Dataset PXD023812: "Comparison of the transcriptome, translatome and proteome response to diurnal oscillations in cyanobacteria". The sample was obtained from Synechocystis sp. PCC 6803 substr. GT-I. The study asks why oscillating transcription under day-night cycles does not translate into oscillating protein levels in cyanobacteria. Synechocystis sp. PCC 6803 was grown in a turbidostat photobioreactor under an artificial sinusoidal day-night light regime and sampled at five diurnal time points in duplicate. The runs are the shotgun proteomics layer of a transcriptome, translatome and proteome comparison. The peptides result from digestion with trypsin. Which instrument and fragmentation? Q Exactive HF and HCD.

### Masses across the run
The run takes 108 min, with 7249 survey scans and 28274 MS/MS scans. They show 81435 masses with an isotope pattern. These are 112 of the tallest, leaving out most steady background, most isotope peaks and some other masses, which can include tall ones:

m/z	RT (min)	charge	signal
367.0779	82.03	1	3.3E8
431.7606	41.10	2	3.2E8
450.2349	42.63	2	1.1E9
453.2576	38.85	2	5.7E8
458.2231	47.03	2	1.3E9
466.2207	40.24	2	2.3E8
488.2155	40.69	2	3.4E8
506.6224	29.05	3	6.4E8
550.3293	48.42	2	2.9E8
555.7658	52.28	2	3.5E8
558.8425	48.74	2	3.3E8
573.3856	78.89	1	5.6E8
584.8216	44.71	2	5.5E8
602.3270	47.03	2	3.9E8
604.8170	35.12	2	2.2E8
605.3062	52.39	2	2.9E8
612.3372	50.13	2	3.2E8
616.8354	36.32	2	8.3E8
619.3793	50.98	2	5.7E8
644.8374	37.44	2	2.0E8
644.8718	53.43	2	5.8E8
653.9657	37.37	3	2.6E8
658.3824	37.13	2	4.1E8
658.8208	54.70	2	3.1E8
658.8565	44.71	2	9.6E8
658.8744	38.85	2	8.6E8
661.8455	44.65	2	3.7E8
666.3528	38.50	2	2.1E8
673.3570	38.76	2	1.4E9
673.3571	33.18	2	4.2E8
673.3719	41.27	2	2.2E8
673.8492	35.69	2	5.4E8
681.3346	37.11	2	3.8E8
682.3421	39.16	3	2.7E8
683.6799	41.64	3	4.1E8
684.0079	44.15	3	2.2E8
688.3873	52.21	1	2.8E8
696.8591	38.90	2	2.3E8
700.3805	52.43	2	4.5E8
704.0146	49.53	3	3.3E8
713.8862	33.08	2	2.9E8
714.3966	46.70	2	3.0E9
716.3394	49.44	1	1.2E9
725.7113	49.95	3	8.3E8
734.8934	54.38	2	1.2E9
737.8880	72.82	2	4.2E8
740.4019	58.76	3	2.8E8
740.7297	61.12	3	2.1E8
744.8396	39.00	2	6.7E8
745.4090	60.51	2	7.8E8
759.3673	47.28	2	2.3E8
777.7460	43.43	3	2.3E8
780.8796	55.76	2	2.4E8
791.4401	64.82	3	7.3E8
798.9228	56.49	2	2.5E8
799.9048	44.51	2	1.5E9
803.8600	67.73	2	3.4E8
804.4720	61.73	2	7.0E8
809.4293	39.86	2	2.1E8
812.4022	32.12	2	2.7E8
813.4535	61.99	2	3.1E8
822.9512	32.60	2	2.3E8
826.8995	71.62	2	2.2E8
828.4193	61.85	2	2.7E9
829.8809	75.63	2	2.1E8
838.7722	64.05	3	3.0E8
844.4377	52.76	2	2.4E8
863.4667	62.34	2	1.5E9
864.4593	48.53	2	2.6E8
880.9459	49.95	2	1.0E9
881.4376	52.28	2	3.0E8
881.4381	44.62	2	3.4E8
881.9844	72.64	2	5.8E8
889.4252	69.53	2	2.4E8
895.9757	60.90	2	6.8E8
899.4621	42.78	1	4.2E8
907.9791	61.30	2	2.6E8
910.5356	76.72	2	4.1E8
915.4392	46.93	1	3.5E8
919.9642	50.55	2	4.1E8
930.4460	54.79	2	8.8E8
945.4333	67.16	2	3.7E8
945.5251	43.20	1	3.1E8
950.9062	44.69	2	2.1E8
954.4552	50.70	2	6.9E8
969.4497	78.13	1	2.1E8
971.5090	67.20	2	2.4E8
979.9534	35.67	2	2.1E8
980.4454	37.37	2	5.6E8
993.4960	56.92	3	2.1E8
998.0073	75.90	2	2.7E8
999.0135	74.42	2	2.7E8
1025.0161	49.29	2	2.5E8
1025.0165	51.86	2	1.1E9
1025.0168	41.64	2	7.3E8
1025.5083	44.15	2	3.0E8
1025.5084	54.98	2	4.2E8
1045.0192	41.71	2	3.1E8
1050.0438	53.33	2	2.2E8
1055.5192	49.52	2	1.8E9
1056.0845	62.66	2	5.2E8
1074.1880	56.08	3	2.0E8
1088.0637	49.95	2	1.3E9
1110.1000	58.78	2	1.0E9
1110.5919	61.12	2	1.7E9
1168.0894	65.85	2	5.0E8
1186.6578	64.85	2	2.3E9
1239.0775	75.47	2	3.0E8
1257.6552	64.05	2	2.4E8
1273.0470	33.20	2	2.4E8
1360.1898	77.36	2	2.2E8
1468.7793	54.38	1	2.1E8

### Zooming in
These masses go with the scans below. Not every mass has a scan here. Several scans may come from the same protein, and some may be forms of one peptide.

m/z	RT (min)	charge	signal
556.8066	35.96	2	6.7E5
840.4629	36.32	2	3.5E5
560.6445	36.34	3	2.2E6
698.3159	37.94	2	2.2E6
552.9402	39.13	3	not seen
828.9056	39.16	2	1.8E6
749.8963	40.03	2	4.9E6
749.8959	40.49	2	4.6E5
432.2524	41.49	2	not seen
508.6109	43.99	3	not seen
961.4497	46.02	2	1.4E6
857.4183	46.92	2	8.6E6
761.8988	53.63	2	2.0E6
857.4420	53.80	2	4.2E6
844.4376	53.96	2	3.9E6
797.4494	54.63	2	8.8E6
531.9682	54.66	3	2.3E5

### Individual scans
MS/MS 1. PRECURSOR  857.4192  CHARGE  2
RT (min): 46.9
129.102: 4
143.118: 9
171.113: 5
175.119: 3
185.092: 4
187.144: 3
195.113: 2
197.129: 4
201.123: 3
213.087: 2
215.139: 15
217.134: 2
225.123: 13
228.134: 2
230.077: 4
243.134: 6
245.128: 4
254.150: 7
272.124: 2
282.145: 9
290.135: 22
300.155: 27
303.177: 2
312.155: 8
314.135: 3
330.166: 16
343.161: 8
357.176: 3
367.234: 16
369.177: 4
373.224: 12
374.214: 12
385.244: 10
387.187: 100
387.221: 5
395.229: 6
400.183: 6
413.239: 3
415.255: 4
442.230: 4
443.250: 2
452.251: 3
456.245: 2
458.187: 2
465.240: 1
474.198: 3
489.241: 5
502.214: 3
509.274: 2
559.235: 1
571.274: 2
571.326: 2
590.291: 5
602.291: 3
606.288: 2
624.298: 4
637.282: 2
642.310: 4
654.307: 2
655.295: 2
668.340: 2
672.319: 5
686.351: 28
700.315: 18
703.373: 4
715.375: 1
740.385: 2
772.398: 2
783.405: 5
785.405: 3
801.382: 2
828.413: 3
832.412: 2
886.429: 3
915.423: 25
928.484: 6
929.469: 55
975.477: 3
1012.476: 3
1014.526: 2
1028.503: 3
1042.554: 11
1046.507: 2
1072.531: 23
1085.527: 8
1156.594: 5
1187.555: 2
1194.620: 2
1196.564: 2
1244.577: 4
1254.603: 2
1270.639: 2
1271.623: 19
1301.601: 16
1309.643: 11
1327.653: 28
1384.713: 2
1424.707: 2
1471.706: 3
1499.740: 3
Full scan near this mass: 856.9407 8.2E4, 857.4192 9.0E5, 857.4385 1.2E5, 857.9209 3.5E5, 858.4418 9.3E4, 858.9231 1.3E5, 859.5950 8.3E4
Possible peptides:
- ELGIGGDPFKPTDPPSS (high, 99%)
Protein: Slr0326 protein (slr0326, Q55533)
Peak assignments: 290.135 [y3] | 387.187 [y4] | 502.214 [y5] | 700.315 [y7] | 828.413 [y8] | 975.477 [y9] | 1072.531 [y10] | 1187.555 [y11] | 1244.577 [y12] | 1301.601 [y13] | 1471.706 [y15] | 243.134 [b2] | 300.155 [b3] | 413.239 [b4] | 642.310 [b7] | 886.429 [b9] | 1014.526 [b10] | 1327.653 [b13] | 1424.707 [b14] | 272.124 [y3-18] | 369.177 [y4-18] | 225.123 [b2-18] | 282.145 [b3-18] | 395.229 [b4-18] | 452.251 [b5-18] | 509.274 [b6-18] | 624.298 [b7-18] | 1194.620 [b12-18] | 1309.643 [b13-18] | 215.139 [a2] | 385.244 [a4] | 143.118 [int. LG-28] | 171.113 [int. LG] | 185.092 [int. PS] | 195.113 [int. PP] | 213.087 [int. DP] | 217.134 [int. PF-28] | 228.134 [int. GIG] | 230.077 [int. GGD] | 245.128 [int. PF] | 314.135 [int. PTD] | 343.161 [int. IGGD] | 373.224 [int. PFK] | 442.230 [int. KPTD] | 571.326 [int. PFKPT] | 686.351 [int. PFKPTD]

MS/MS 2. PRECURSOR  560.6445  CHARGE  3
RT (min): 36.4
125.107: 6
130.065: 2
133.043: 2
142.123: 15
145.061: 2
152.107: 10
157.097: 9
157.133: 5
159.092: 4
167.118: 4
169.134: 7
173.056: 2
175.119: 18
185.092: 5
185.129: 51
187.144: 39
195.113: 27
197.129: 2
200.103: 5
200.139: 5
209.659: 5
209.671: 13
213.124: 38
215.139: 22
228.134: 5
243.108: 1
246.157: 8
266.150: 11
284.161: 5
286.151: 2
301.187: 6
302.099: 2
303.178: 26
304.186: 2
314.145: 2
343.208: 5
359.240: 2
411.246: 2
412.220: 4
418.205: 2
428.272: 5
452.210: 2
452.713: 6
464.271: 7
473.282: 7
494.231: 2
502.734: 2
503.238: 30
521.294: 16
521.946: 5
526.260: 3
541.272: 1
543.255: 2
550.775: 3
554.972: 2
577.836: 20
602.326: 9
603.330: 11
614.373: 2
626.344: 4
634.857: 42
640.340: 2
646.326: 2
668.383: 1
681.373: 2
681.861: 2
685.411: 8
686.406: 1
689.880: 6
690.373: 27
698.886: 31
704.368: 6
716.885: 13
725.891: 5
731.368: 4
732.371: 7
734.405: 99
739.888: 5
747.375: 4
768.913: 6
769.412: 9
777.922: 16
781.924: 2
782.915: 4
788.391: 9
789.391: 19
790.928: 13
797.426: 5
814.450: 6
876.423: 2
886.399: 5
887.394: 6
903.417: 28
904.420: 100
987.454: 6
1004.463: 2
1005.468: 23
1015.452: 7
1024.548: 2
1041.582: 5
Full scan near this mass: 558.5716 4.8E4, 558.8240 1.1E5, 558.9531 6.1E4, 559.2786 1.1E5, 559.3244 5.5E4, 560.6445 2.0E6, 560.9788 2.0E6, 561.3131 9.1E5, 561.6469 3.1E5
Possible peptides:
- [Delta:H(2)C(2)]-VSAQNINIEASVPRR (fairly high, 85%)
Protein: Phycobilisome rod-core linker polypeptide CpcG (cpcG, P73093)
Peak assignments: 175.119 [y1] | 428.272 [y3] | 614.373 [y5] | 685.411 [y6] | 343.208 [y6^2+] | 814.450 [y7] | 464.271 [y8^2+] | 1041.582 [y9] | 521.294 [y9^2+] | 577.836 [y10^2+] | 634.857 [y11^2+] | 698.886 [y12^2+] | 734.405 [y13^2+] | 777.922 [y14^2+] | 213.124 [b2] | 284.161 [b3] | 412.220 [b4] | 526.260 [b5] | 411.246 [y3-17] | 668.383 [y6-17] | 797.426 [y7-17] | 1024.548 [y9-17] | 626.344 [y11-17^2+] | 689.880 [y12-18^2+] | 690.373 [y12-17^2+] | 725.891 [y13-17^2+] | 768.913 [y14-18^2+] | 769.412 [y14-17^2+] | 195.113 [b2-18] | 266.150 [b3-18] | 185.129 [a2] | 554.972 [prec-17^3+] | 169.134 [int. VP-28] | 197.129 [int. VP] | 200.103 [int. AQ] | 200.139 [int. NI-28] | 228.134 [int. NI] | 243.108 [int. QN] | 314.145 [int. AQN]

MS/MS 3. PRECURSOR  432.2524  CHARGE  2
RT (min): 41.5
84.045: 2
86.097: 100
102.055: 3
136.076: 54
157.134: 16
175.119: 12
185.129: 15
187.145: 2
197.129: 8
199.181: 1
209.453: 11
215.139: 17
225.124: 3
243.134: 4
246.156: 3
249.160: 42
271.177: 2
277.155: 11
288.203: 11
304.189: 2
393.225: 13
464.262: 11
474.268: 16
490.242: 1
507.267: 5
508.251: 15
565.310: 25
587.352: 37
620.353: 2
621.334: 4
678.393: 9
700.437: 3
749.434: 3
Possible peptides:
- YLLGELR (high, 99%)
Protein: Formamidopyrimidine-DNA glycosylase (mutM, P74290)
Peak assignments: 175.119 [y1] | 288.203 [y2] | 474.268 [y4] | 587.352 [y5] | 700.437 [y6] | 277.155 [b2] | 271.177 [y2-17] | 249.160 [a2] | 215.139 [int. EL-28] | 225.124 [int. EL-18] | 243.134 [int. EL] | 84.045 [imm(E-18)] | 86.097 [imm(L/I)] | 102.055 [imm(E)] | 136.076 [imm(Y)]
Apparently also in the isolation window: LAITAAFR, charge 2, m/z 431.76; its peaks: 185.129 [b2] | 393.225 [y3] | 464.262 [y4] | 565.310 [y5] | 678.393 [y6] | 749.434 [y7]

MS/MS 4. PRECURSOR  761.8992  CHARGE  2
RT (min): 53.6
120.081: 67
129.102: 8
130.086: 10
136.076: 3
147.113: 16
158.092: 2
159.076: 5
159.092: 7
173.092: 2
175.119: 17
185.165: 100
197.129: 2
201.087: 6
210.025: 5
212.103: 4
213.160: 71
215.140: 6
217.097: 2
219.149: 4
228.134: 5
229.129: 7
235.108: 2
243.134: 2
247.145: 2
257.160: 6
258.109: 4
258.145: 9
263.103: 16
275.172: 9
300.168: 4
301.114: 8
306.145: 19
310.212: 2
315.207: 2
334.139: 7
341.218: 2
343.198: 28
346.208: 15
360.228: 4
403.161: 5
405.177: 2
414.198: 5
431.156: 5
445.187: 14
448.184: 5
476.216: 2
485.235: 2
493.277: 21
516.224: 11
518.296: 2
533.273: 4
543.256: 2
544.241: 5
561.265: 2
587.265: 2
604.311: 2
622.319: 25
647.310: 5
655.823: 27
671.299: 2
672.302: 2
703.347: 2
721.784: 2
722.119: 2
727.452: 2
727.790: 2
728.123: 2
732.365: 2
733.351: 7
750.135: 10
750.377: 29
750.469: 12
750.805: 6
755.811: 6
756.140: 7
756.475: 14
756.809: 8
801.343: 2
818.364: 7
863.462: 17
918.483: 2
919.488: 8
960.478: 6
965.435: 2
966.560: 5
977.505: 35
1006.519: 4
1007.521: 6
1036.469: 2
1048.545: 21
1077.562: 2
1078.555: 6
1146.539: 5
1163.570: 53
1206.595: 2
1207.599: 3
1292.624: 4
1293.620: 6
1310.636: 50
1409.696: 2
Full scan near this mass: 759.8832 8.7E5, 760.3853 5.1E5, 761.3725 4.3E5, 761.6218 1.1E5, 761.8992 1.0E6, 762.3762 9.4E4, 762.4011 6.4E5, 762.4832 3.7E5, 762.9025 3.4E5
Possible peptides:
- LVFN[Deamidated]ANLQEFAQK (high, 99%)
Protein: Slr0326 protein (slr0326, Q55533)
Peak assignments: 147.113 [y1] | 275.172 [y2] | 346.208 [y3] | 493.277 [y4] | 622.319 [y5] | 750.377 [y6] | 863.462 [y7] | 977.505 [y8] | 1048.545 [y9] | 1163.570 [y10] | 1310.636 [y11] | 655.823 [y11^2+] | 1409.696 [y12] | 213.160 [b2] | 360.228 [b3] | 129.102 [y1-18] | 130.086 [y1-17] | 257.160 [y2-18] | 258.145 [y2-17] | 604.311 [y5-18] | 732.365 [y6-18] | 733.351 [y6-17] | 960.478 [y8-17] | 1146.539 [y10-17] | 1292.624 [y11-18] | 1293.620 [y11-17] | 647.310 [y11-17^2+] | 185.165 [a2] | 219.149 [int. VF-28] | 228.134 [int. NL] | 235.108 [int. FN[Deamidated]-28] | 247.145 [int. VF] | 258.109 [int. QE] | 263.103 [int. FN[Deamidated]] | 301.114 [int. N[Deamidated]AN] | 334.139 [int. FN[Deamidated]A] | 405.177 [int. QEF] | 414.198 [int. N[Deamidated]ANL] | 448.184 [int. FN[Deamidated]AN] | 476.216 [int. QEFA] | 485.235 [int. NLQE] | 120.081 [imm(F)]

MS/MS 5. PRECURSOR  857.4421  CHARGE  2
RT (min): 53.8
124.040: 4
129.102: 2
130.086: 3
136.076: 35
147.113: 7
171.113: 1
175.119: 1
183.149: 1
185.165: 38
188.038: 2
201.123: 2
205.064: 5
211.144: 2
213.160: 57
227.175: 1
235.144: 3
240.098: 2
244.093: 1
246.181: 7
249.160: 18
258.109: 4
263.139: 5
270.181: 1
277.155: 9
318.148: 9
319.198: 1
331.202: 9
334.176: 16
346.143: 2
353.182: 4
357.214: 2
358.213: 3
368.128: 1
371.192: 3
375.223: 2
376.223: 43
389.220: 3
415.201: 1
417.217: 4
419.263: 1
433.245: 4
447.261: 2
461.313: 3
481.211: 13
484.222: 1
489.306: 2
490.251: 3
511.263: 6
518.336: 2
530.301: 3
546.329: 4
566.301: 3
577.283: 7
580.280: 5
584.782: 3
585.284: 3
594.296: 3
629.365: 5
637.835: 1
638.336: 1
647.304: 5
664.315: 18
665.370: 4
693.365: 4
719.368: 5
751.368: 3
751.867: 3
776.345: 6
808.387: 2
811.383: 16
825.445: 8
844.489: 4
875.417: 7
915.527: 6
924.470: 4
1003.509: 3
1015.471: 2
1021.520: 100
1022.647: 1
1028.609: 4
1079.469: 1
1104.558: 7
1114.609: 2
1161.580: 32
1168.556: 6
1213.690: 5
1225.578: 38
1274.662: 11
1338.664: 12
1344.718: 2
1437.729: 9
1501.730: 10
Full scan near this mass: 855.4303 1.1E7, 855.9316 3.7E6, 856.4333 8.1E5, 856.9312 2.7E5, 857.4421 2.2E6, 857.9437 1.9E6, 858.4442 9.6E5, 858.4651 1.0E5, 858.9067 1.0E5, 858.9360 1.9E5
Possible peptides:
- IVYLGM[Oxidation]PLFSSDEVK (high, 99%)
Protein: Putative ATP-dependent Clp protease proteolytic subunit-like (clpR, P74466)
Peak assignments: 147.113 [y1] | 246.181 [y2] | 375.223 [y3] | 490.251 [y4] | 577.283 [y5] | 664.315 [y6] | 811.383 [y7] | 924.470 [y8] | 1021.520 [y9] | 511.263 [y9^2+] | 1168.556 [y10] | 584.782 [y10^2+] | 1225.578 [y11] | 1338.664 [y12] | 1501.730 [y13] | 751.368 [y13^2+] | 213.160 [b2] | 376.223 [b3] | 489.306 [b4] | 546.329 [b5] | 693.365 [b6] | 129.102 [y1-18] | 130.086 [y1-17] | 357.214 [y3-18] | 1003.509 [y9-18] | 1104.558 [y10-64] | 1161.580 [y11-64] | 1274.662 [y12-64] | 1437.729 [y13-64] | 719.368 [y13-64^2+] | 358.213 [b3-18] | 629.365 [b6-64] | 185.165 [a2] | 461.313 [a4] | 518.336 [a5] | 665.370 [a6] | 825.445 [prec-64^2+] | 171.113 [int. LG] | 183.149 [int. PL-28] | 205.064 [int. GM[Oxidation]] | 211.144 [int. PL] | 235.144 [int. VY-28] | 249.160 [int. YL-28] | 263.139 [int. VY] | 277.155 [int. YL] | 318.148 [int. LGM[Oxidation]] | 334.176 [int. YLG] | 415.201 [int. LGM[Oxidation]P] | 433.245 [int. VYLG] | 481.211 [int. YLGM[Oxidation]] | 647.304 [int. PLFSSD] | 136.076 [imm(Y)] | 585.284 [y10^2+ iso1] | 751.867 [y13^2+ iso1]

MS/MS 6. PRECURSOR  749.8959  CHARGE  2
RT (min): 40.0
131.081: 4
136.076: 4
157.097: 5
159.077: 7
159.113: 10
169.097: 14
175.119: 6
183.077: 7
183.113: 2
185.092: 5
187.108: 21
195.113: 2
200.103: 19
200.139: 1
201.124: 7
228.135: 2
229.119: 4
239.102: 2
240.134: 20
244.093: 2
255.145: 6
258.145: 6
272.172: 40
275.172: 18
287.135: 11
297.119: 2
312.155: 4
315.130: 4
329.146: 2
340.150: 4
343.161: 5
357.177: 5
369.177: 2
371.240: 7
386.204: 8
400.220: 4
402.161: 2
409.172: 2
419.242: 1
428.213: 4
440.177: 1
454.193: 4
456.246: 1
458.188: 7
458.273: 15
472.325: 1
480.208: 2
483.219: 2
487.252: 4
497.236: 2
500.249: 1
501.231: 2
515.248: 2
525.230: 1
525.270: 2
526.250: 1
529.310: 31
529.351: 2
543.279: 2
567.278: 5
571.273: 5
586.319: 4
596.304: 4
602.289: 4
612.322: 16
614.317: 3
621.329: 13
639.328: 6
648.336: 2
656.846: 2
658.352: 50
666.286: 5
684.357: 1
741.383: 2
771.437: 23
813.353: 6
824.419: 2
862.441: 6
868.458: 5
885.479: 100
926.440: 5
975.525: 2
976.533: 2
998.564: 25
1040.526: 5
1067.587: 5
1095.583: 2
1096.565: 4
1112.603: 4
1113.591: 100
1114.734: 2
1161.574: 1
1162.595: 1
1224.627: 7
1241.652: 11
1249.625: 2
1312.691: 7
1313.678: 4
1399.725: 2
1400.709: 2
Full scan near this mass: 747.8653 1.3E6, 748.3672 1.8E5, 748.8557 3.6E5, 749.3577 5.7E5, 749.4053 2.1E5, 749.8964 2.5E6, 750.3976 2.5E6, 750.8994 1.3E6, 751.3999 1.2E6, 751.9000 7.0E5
Possible peptides:
- VSAQN[Deamidated]INIEASVPR (high, 99%)
Protein: Phycobilisome rod-core linker polypeptide CpcG (cpcG, P73093)
Peak assignments: 175.119 [y1] | 272.172 [y2] | 371.240 [y3] | 458.273 [y4] | 529.310 [y5] | 658.352 [y6] | 771.437 [y7] | 885.479 [y8] | 998.564 [y9] | 1113.591 [y10] | 1241.652 [y11] | 621.329 [y11^2+] | 1312.691 [y12] | 656.846 [y12^2+] | 1399.725 [y13] | 187.108 [b2] | 258.145 [b3] | 386.204 [b4] | 501.231 [b5] | 614.317 [b6] | 255.145 [y2-17] | 868.458 [y8-17] | 1095.583 [y10-18] | 1096.565 [y10-17] | 1224.627 [y11-17] | 612.322 [y11-18^2+] | 648.336 [y12-17^2+] | 169.097 [b2-18] | 240.134 [b3-18] | 369.177 [b4-17] | 483.219 [b5-18] | 596.304 [b6-18] | 824.419 [b8-17] | 159.113 [a2] | 586.319 [a6] | 741.383 [prec-17^2+] | 131.081 [int. SA-28] | 159.077 [int. SA] | 200.103 [int. AQ] | 200.139 [int. IN-28] | 201.124 [int. N[Deamidated]I-28] | 228.135 [int. IN] | 229.119 [int. N[Deamidated]I] | 244.093 [int. QN[Deamidated]] | 287.135 [int. SAQ] | 315.130 [int. AQN[Deamidated]] | 343.161 [int. N[Deamidated]IN] | 357.177 [int. QN[Deamidated]I] | 402.161 [int. SAQN[Deamidated]] | 428.213 [int. AQN[Deamidated]I] | 456.246 [int. N[Deamidated]INI]

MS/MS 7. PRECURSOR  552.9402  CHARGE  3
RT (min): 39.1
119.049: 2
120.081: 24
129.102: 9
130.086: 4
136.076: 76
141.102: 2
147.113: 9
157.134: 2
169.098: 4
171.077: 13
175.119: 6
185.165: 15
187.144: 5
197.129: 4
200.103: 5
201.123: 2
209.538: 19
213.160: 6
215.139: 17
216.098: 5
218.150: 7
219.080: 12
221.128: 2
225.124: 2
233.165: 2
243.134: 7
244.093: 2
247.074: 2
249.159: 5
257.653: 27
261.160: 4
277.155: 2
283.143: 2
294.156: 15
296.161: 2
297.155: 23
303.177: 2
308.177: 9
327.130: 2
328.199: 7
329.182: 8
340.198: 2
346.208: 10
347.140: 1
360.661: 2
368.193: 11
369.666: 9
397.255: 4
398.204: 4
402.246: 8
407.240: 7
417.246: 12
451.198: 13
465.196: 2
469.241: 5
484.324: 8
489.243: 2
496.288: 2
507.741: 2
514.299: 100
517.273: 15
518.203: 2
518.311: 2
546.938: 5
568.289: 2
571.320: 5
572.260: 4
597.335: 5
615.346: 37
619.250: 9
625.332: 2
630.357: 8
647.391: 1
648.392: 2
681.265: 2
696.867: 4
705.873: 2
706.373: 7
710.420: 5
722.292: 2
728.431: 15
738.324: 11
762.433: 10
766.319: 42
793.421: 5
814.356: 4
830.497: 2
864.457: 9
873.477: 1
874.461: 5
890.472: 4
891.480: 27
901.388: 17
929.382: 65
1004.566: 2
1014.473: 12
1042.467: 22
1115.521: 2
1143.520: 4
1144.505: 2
Possible peptides:
- DMDRTFYLTPAQAK (high, 99%)
Protein: Putative ATP-dependent Clp protease proteolytic subunit-like (clpR, P74466)
Peak assignments: 147.113 [y1] | 218.150 [y2] | 346.208 [y3] | 417.246 [y4] | 514.299 [y5] | 257.653 [y5^2+] | 615.346 [y6] | 308.177 [y6^2+] | 728.431 [y7] | 705.873 [y12^2+] | 247.074 [b2] | 518.203 [b4] | 619.250 [b5] | 766.319 [b6] | 929.382 [b7] | 465.196 [b7^2+] | 1042.467 [b8] | 1143.520 [b9] | 572.260 [b9^2+] | 129.102 [y1-18] | 130.086 [y1-17] | 201.123 [y2-17] | 328.199 [y3-18] | 329.182 [y3-17] | 597.335 [y6-18] | 710.420 [y7-18] | 873.477 [y8-18] | 874.461 [y8-17] | 696.867 [y12-18^2+] | 219.080 [a2] | 738.324 [a6] | 901.388 [a7] | 1014.473 [a8] | 1115.521 [a9] | 546.938 [prec-18^3+] | 141.102 [int. PA-28] | 169.098 [int. PA] | 187.144 [int. LT-28] | 197.129 [int. LT-18] | 200.103 [int. AQ] | 215.139 [int. LT] | 249.159 [int. YL-28] | 277.155 [int. YL] | 297.155 [int. PAQ] | 368.193 [int. PAQA] | 398.204 [int. TPAQ] | 568.289 [int. RTFY] | 120.081 [imm(F)] | 136.076 [imm(Y)]

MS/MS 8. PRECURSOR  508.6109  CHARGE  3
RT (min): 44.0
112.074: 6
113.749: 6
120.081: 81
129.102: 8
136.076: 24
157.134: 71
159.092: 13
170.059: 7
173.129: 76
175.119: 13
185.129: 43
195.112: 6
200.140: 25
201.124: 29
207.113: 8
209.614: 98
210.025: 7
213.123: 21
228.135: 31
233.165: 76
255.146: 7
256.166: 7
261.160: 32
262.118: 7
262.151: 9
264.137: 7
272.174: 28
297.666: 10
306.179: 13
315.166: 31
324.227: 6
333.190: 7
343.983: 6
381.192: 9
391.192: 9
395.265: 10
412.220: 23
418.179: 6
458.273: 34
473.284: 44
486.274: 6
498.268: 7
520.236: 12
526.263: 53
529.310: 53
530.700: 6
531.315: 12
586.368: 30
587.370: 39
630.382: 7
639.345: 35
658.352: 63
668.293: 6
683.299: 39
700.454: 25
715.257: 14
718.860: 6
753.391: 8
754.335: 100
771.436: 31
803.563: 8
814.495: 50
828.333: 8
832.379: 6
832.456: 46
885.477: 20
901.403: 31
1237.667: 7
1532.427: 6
Relative to scan 2, the neutral mass is about 156.10 Da lighter. Recurring here: that scan's b2, b4, b5 and y1. Moved by the same mass: scan 2's y3 to 272.174 (y2 here), y5 to 458.273 (y4 here), y6 to 529.310 (y5 here), y7 to 658.352 (y6 here), y9 to 885.477 (y8 here).
Possible peptides:
- [Delta:H(2)C(2)]-VSAQNINIEASVPR (fairly high, 85%)
Protein: Phycobilisome rod-core linker polypeptide CpcG (cpcG, P73093)
Peak assignments: 175.119 [y1] | 272.174 [y2] | 458.273 [y4] | 529.310 [y5] | 658.352 [y6] | 771.436 [y7] | 885.477 [y8] | 213.123 [b2] | 412.220 [b4] | 526.263 [b5] | 639.345 [b6] | 753.391 [b7] | 255.146 [y2-17] | 195.112 [b2-18] | 185.129 [a2] | 256.166 [a3] | 498.268 [a5]

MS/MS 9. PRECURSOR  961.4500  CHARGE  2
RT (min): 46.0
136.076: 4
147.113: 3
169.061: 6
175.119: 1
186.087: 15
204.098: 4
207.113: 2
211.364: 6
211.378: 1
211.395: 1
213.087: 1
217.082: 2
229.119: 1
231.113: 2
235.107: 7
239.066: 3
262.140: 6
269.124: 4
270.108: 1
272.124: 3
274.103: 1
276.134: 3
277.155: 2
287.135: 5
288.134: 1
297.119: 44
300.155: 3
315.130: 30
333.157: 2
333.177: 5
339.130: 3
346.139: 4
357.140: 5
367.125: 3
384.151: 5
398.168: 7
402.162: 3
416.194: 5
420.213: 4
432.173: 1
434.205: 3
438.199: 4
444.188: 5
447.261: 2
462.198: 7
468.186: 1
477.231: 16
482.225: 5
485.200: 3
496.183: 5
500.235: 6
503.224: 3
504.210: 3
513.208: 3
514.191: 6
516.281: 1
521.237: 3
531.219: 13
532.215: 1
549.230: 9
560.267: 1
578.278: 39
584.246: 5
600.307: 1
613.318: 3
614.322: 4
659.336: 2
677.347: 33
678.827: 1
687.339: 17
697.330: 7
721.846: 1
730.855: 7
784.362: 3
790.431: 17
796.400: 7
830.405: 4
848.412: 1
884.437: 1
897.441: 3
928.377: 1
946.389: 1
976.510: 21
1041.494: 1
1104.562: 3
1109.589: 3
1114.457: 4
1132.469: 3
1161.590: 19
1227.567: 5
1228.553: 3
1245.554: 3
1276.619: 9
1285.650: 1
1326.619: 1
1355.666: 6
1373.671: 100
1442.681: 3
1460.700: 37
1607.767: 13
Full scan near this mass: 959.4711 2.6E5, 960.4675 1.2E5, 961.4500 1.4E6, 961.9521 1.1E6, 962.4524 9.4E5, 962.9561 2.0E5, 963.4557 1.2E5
Possible peptides:
- EGQFSPDGQWIVTGSADK (high, 99%)
Protein: Uncharacterized WD repeat-containing protein sll0163 (sll0163, Q55563)
Peak assignments: 147.113 [y1] | 262.140 [y2] | 333.177 [y3] | 420.213 [y4] | 477.231 [y5] | 578.278 [y6] | 677.347 [y7] | 790.431 [y8] | 976.510 [y9] | 1104.562 [y10] | 1161.590 [y11] | 1276.619 [y12] | 1373.671 [y13] | 687.339 [y13^2+] | 1460.700 [y14] | 730.855 [y14^2+] | 1607.767 [y15] | 315.130 [b3] | 462.198 [b4] | 549.230 [b5] | 946.389 [b9] | 1132.469 [b10] | 1245.554 [b11] | 560.267 [y6-18] | 659.336 [y7-18] | 1355.666 [y13-18] | 678.827 [y13-17^2+] | 1442.681 [y14-18] | 721.846 [y14-18^2+] | 169.061 [b2-18] | 297.119 [b3-18] | 444.188 [b4-18] | 531.219 [b5-18] | 928.377 [b9-18] | 1114.457 [b10-18] | 1326.619 [b12-18] | 287.135 [a3] | 434.205 [a4] | 521.237 [a5] | 186.087 [int. GQ] | 207.113 [int. FS-28] | 213.087 [int. PD] | 235.107 [int. FS] | 270.108 [int. PDG] | 274.103 [int. SAD] | 276.134 [int. QF] | 333.157 [int. GQF] | 357.140 [int. SPDG] | 398.168 [int. PDGQ] | 584.246 [int. PDGQW] | 697.330 [int. PDGQWI]

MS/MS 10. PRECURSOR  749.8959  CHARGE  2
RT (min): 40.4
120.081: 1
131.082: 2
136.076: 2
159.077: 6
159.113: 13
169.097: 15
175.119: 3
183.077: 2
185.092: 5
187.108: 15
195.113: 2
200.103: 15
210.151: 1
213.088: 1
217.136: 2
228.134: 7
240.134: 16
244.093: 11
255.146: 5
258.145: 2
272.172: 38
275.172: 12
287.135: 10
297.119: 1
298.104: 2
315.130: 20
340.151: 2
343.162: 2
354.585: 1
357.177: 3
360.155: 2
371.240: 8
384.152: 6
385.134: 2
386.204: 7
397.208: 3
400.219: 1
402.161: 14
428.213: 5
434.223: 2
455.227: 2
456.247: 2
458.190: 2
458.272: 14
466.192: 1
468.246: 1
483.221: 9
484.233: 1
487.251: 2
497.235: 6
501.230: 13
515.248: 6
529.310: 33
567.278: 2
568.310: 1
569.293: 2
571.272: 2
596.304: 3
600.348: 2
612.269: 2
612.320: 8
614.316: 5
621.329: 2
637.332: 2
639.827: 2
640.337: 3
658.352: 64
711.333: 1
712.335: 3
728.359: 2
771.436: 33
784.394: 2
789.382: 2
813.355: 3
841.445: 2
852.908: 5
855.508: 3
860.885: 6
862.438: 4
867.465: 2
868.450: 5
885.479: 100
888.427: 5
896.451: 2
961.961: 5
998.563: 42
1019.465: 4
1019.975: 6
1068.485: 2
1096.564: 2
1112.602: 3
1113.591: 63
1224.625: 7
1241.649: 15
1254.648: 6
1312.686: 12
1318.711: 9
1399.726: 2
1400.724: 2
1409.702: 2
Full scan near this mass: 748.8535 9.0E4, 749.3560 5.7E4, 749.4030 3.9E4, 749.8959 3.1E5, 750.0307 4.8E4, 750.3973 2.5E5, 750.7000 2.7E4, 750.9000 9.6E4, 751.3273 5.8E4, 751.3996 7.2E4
Same precursor as scan 6 and at about the same time. Recurring here: that scan's y7, y8, y9, y10, y11, y11^2+, y12 and y13.
Possible peptides:
- VSAQN[Deamidated]INIEASVPR (high, 99%)
Protein: Phycobilisome rod-core linker polypeptide CpcG (cpcG, P73093)
Peak assignments: 175.119 [y1] | 272.172 [y2] | 371.240 [y3] | 458.272 [y4] | 529.310 [y5] | 658.352 [y6] | 771.436 [y7] | 885.479 [y8] | 998.563 [y9] | 1113.591 [y10] | 1241.649 [y11] | 621.329 [y11^2+] | 1312.686 [y12] | 1399.726 [y13] | 187.108 [b2] | 258.145 [b3] | 386.204 [b4] | 501.230 [b5] | 614.316 [b6] | 728.359 [b7] | 841.445 [b8] | 255.146 [y2-17] | 640.337 [y6-18] | 867.465 [y8-18] | 868.450 [y8-17] | 1096.564 [y10-17] | 1224.625 [y11-17] | 612.320 [y11-18^2+] | 169.097 [b2-18] | 240.134 [b3-18] | 483.221 [b5-18] | 596.304 [b6-18] | 711.333 [b7-17] | 159.113 [a2] | 131.082 [int. SA-28] | 159.077 [int. SA] | 200.103 [int. AQ] | 228.134 [int. IN] | 244.093 [int. QN[Deamidated]] | 287.135 [int. SAQ] | 315.130 [int. AQN[Deamidated]] | 343.162 [int. N[Deamidated]IN] | 357.177 [int. QN[Deamidated]I] | 402.161 [int. SAQN[Deamidated]] | 428.213 [int. AQN[Deamidated]I] | 456.247 [int. N[Deamidated]INI] | 1400.724 [y13 iso1]

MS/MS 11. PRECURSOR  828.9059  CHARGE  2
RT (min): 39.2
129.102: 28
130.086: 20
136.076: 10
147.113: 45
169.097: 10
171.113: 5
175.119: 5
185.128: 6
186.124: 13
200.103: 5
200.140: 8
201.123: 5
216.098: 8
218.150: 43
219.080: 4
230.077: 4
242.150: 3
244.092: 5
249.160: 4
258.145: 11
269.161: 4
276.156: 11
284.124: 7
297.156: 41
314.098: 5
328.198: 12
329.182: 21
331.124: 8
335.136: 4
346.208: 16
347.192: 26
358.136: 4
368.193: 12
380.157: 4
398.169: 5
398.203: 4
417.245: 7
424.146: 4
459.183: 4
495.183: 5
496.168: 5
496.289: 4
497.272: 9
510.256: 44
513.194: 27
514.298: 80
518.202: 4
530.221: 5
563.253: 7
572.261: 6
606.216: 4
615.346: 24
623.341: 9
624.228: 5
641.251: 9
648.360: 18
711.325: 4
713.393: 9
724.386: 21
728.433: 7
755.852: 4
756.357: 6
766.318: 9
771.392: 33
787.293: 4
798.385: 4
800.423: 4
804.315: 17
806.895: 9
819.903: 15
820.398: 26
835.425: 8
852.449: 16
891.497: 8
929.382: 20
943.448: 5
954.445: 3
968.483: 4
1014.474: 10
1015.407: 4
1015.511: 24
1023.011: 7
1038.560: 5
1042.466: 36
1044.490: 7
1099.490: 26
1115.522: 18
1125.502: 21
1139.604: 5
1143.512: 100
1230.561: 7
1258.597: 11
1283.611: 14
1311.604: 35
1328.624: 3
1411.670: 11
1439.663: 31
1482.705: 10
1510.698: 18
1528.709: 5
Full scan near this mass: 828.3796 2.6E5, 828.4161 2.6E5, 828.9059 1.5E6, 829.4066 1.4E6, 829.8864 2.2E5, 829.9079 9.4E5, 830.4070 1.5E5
Same neutral mass as scan 7, at another charge and at about the same time. The peaks in common include scan 7's b9^2+, y1, y2, y3, y4, y5, y6 and y7.
Possible peptides:
- DMDRTFYLTPAQAK (high, 99%)
Protein: Putative ATP-dependent Clp protease proteolytic subunit-like (clpR, P74466)
Peak assignments: 147.113 [y1] | 218.150 [y2] | 346.208 [y3] | 417.245 [y4] | 514.298 [y5] | 615.346 [y6] | 728.433 [y7] | 891.497 [y8] | 1038.560 [y9] | 1139.604 [y10] | 648.360 [y11^2+] | 771.392 [y13^2+] | 518.202 [b4] | 766.318 [b6] | 929.382 [b7] | 1042.466 [b8] | 1143.512 [b9] | 572.261 [b9^2+] | 1311.604 [b11] | 1439.663 [b12] | 1510.698 [b13] | 755.852 [b13^2+] | 129.102 [y1-18] | 130.086 [y1-17] | 200.140 [y2-18] | 201.123 [y2-17] | 328.198 [y3-18] | 329.182 [y3-17] | 497.272 [y5-17] | 1125.502 [b9-18] | 563.253 [b9-18^2+] | 711.325 [b12-18^2+] | 219.080 [a2] | 1014.474 [a8] | 1115.522 [a9] | 1283.611 [a11] | 1411.670 [a12] | 1482.705 [a13] | 819.903 [prec-18^2+] | 820.398 [prec-17^2+] | 169.097 [int. PA] | 200.103 [int. AQ] | 297.156 [int. PAQ] | 368.193 [int. PAQA] | 398.203 [int. TPAQ] | 136.076 [imm(Y)] | 756.357 [b13^2+ iso1]

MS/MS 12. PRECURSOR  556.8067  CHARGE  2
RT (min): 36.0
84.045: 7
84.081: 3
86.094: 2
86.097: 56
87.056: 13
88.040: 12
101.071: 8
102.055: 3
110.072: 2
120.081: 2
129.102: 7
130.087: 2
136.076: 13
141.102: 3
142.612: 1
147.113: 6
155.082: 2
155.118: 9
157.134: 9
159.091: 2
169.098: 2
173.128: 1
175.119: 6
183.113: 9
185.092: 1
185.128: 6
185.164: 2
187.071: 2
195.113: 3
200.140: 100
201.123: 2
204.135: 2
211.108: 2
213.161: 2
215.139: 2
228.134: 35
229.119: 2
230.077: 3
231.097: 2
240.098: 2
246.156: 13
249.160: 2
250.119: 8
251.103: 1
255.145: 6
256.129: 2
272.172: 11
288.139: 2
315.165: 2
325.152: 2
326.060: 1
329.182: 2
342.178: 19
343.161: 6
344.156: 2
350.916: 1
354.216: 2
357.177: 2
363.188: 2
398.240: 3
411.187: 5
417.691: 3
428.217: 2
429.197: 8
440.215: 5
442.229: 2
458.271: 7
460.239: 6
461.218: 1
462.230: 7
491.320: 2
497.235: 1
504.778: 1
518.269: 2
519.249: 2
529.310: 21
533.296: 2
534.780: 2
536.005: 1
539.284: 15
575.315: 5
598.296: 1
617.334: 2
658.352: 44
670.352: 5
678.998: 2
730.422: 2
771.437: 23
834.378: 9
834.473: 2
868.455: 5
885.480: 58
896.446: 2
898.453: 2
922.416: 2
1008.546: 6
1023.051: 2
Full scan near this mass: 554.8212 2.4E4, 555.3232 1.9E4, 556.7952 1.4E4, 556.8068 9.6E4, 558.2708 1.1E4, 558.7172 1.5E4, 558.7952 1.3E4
Relative to scan 6, the neutral mass is about 386.18 Da lighter. Recurring here: that scan's y1, y2, y4, y5, y6, y7 and y8. Shifted by that mass: scan 6's b6 to 228.134 (b2 here).
Possible peptides:
- NINIEASVPR (high, 99%)
Protein: Phycobilisome rod-core linker polypeptide CpcG (cpcG, P73093)
Peak assignments: 175.119 [y1] | 272.172 [y2] | 458.271 [y4] | 529.310 [y5] | 658.352 [y6] | 771.437 [y7] | 885.480 [y8] | 228.134 [b2] | 342.178 [b3] | 255.145 [y2-17] | 354.216 [y3-17] | 868.455 [y8-17] | 211.108 [b2-17] | 325.152 [b3-17] | 87.056 [a1] | 200.140 [a2] | 357.177 [int. NIE] | 428.217 [int. NIEA] | 84.045 [imm(E-18)] | 86.097 [imm(L/I)] | 102.055 [imm(E)]

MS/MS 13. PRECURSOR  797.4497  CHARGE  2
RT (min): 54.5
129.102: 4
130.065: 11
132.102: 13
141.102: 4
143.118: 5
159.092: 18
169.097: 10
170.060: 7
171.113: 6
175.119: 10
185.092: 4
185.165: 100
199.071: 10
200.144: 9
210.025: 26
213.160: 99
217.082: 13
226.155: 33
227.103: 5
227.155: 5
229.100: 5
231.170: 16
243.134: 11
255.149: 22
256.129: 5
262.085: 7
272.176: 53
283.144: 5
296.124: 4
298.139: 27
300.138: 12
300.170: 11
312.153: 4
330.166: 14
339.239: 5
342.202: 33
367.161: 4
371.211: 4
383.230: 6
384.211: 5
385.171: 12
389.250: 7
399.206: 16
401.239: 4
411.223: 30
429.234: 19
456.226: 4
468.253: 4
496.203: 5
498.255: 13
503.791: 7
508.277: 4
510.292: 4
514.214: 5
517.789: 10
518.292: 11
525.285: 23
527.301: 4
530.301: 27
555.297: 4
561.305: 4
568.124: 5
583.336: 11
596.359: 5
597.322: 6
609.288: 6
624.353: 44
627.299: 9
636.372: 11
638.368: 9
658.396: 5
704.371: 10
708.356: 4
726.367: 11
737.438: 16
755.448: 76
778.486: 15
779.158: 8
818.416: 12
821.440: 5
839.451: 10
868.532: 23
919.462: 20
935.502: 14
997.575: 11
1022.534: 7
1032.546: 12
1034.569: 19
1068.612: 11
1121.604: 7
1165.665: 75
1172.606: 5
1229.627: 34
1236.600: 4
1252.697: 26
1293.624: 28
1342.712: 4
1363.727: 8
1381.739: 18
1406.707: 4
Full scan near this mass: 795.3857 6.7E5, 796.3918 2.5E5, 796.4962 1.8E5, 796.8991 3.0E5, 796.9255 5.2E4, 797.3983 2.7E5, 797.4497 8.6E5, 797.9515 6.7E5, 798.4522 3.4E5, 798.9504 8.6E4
Possible peptides:
- VLESPAELPKPMAVI (high, 99%)
Protein: Putative ATP-dependent Clp protease proteolytic subunit-like (clpR, P74466)
Peak assignments: 132.102 [y1] | 231.170 [y2] | 530.301 [y5] | 658.396 [y6] | 755.448 [y7] | 868.532 [y8] | 997.575 [y9] | 1068.612 [y10] | 1165.665 [y11] | 583.336 [y11^2+] | 1252.697 [y12] | 1381.739 [y13] | 213.160 [b2] | 342.202 [b3] | 429.234 [b4] | 597.322 [b6] | 726.367 [b7] | 839.451 [b8] | 1363.727 [b13] | 411.223 [b4-18] | 508.277 [b5-18] | 708.356 [b7-18] | 821.440 [b8-18] | 185.165 [a2] | 401.239 [a4] | 141.102 [int. PA-28] | 143.118 [int. AV-28] | 169.097 [int. PA] | 171.113 [int. AV] | 185.092 [int. SP] | 199.071 [int. ES-18] | 217.082 [int. ES] | 226.155 [int. PK] | 229.100 [int. PM] | 243.134 [int. LE] | 256.129 [int. SPA] | 298.139 [int. PAE] | 300.138 [int. PMA] | 312.153 [int. LES-18] | 330.166 [int. LES] | 339.239 [int. LPK] | 385.171 [int. ESPA] | 399.206 [int. PMAV] | 525.285 [int. PKPMA] | 624.353 [int. PKPMAV] | 636.372 [int. PAELPK]
Apparently also in the isolation window: WLGGM[Oxidation]LTNWETIR, charge 2, m/z 796.90; its peaks: 175.119 [y1] | 300.170 [b2] | 389.250 [y3] | 518.292 [y4] | 704.371 [y5] | 818.416 [y6] | 919.462 [y7] | 1032.546 [y8] | 1236.600 [y10] | 1293.624 [y11] | 1406.707 [y12]

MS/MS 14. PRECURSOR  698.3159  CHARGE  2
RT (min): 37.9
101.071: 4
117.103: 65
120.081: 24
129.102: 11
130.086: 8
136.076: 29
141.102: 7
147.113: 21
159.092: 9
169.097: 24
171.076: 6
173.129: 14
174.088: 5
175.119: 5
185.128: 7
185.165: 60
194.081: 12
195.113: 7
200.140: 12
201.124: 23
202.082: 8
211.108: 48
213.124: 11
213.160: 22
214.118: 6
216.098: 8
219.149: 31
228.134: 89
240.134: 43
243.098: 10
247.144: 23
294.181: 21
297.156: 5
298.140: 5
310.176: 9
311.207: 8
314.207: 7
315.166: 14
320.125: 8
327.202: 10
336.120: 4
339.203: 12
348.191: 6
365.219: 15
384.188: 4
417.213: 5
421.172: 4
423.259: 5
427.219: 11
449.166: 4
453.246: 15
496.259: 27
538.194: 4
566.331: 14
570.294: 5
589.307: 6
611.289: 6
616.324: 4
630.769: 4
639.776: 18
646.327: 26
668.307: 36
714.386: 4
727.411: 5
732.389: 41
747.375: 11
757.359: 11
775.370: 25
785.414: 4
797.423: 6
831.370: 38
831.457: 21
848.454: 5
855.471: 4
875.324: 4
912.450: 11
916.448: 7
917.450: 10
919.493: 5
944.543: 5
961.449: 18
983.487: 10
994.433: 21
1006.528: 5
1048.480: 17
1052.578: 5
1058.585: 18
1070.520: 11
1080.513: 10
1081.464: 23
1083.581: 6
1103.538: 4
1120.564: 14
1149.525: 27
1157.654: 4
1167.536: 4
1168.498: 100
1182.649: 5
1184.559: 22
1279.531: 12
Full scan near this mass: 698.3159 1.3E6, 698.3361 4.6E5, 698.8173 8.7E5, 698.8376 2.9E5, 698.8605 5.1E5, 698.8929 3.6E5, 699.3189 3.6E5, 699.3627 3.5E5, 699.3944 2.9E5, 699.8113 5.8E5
Possible peptides:
- VQSSYYGDMAFK (high, 99%)
Protein: Putative ATP-dependent Clp protease proteolytic subunit-like (clpR, P74466)
Peak assignments: 147.113 [y1] | 294.181 [y2] | 365.219 [y3] | 496.259 [y4] | 611.289 [y5] | 668.307 [y6] | 831.370 [y7] | 994.433 [y8] | 1081.464 [y9] | 1168.498 [y10] | 228.134 [b2] | 315.166 [b3] | 129.102 [y1-18] | 130.086 [y1-17] | 348.191 [y3-17] | 1279.531 [y11-17] | 639.776 [y11-18^2+] | 211.108 [b2-17] | 297.156 [b3-18] | 298.140 [b3-17] | 384.188 [b4-18] | 200.140 [a2] | 336.120 [int. YGD] | 101.071 [imm(Q)] | 120.081 [imm(F)] | 136.076 [imm(Y)]

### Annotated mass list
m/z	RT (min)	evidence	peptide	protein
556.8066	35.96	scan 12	NINIEASVPR	cpcG
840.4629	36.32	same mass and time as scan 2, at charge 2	[Delta:H(2)C(2)]-VSAQNINIEASVPRR	cpcG
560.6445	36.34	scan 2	[Delta:H(2)C(2)]-VSAQNINIEASVPRR	cpcG
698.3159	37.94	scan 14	VQSSYYGDMAFK	clpR
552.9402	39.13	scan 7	DMDRTFYLTPAQAK	clpR
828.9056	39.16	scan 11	DMDRTFYLTPAQAK	clpR
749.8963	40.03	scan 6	VSAQN[Deamidated]INIEASVPR	cpcG
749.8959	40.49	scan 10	VSAQN[Deamidated]INIEASVPR	cpcG
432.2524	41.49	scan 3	YLLGELR	mutM
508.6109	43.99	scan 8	[Delta:H(2)C(2)]-VSAQNINIEASVPR	cpcG
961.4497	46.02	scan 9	EGQFSPDGQWIVTGSADK	sll0163
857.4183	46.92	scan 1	ELGIGGDPFKPTDPPSS	Slr0326 protein (Q55533)
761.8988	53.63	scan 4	LVFN[Deamidated]ANLQEFAQK	Slr0326 protein (Q55533)
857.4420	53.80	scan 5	IVYLGM[Oxidation]PLFSSDEVK	clpR
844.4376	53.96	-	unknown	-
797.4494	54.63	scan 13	VLESPAELPKPMAVI	clpR
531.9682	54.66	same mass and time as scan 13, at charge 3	VLESPAELPKPMAVI	clpR

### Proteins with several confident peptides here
- Scans 1 and 4: 2 peptides of Slr0326 protein (slr0326, Q55533). These scans cover residues 84-96 and 131-147 of its 147 residues.
- Scans 2, 6, 8, 10 and 12: 3 peptides of Phycobilisome rod-core linker polypeptide CpcG (cpcG, P73093). These scans cover residues 235-249 of its 249 residues.
- Scans 5, 7, 11, 13 and 14: 4 peptides of Putative ATP-dependent Clp protease proteolytic subunit-like (clpR, P74466). These scans cover residues 6-17, 32-46, 190-203 and 211-225 of its 225 residues.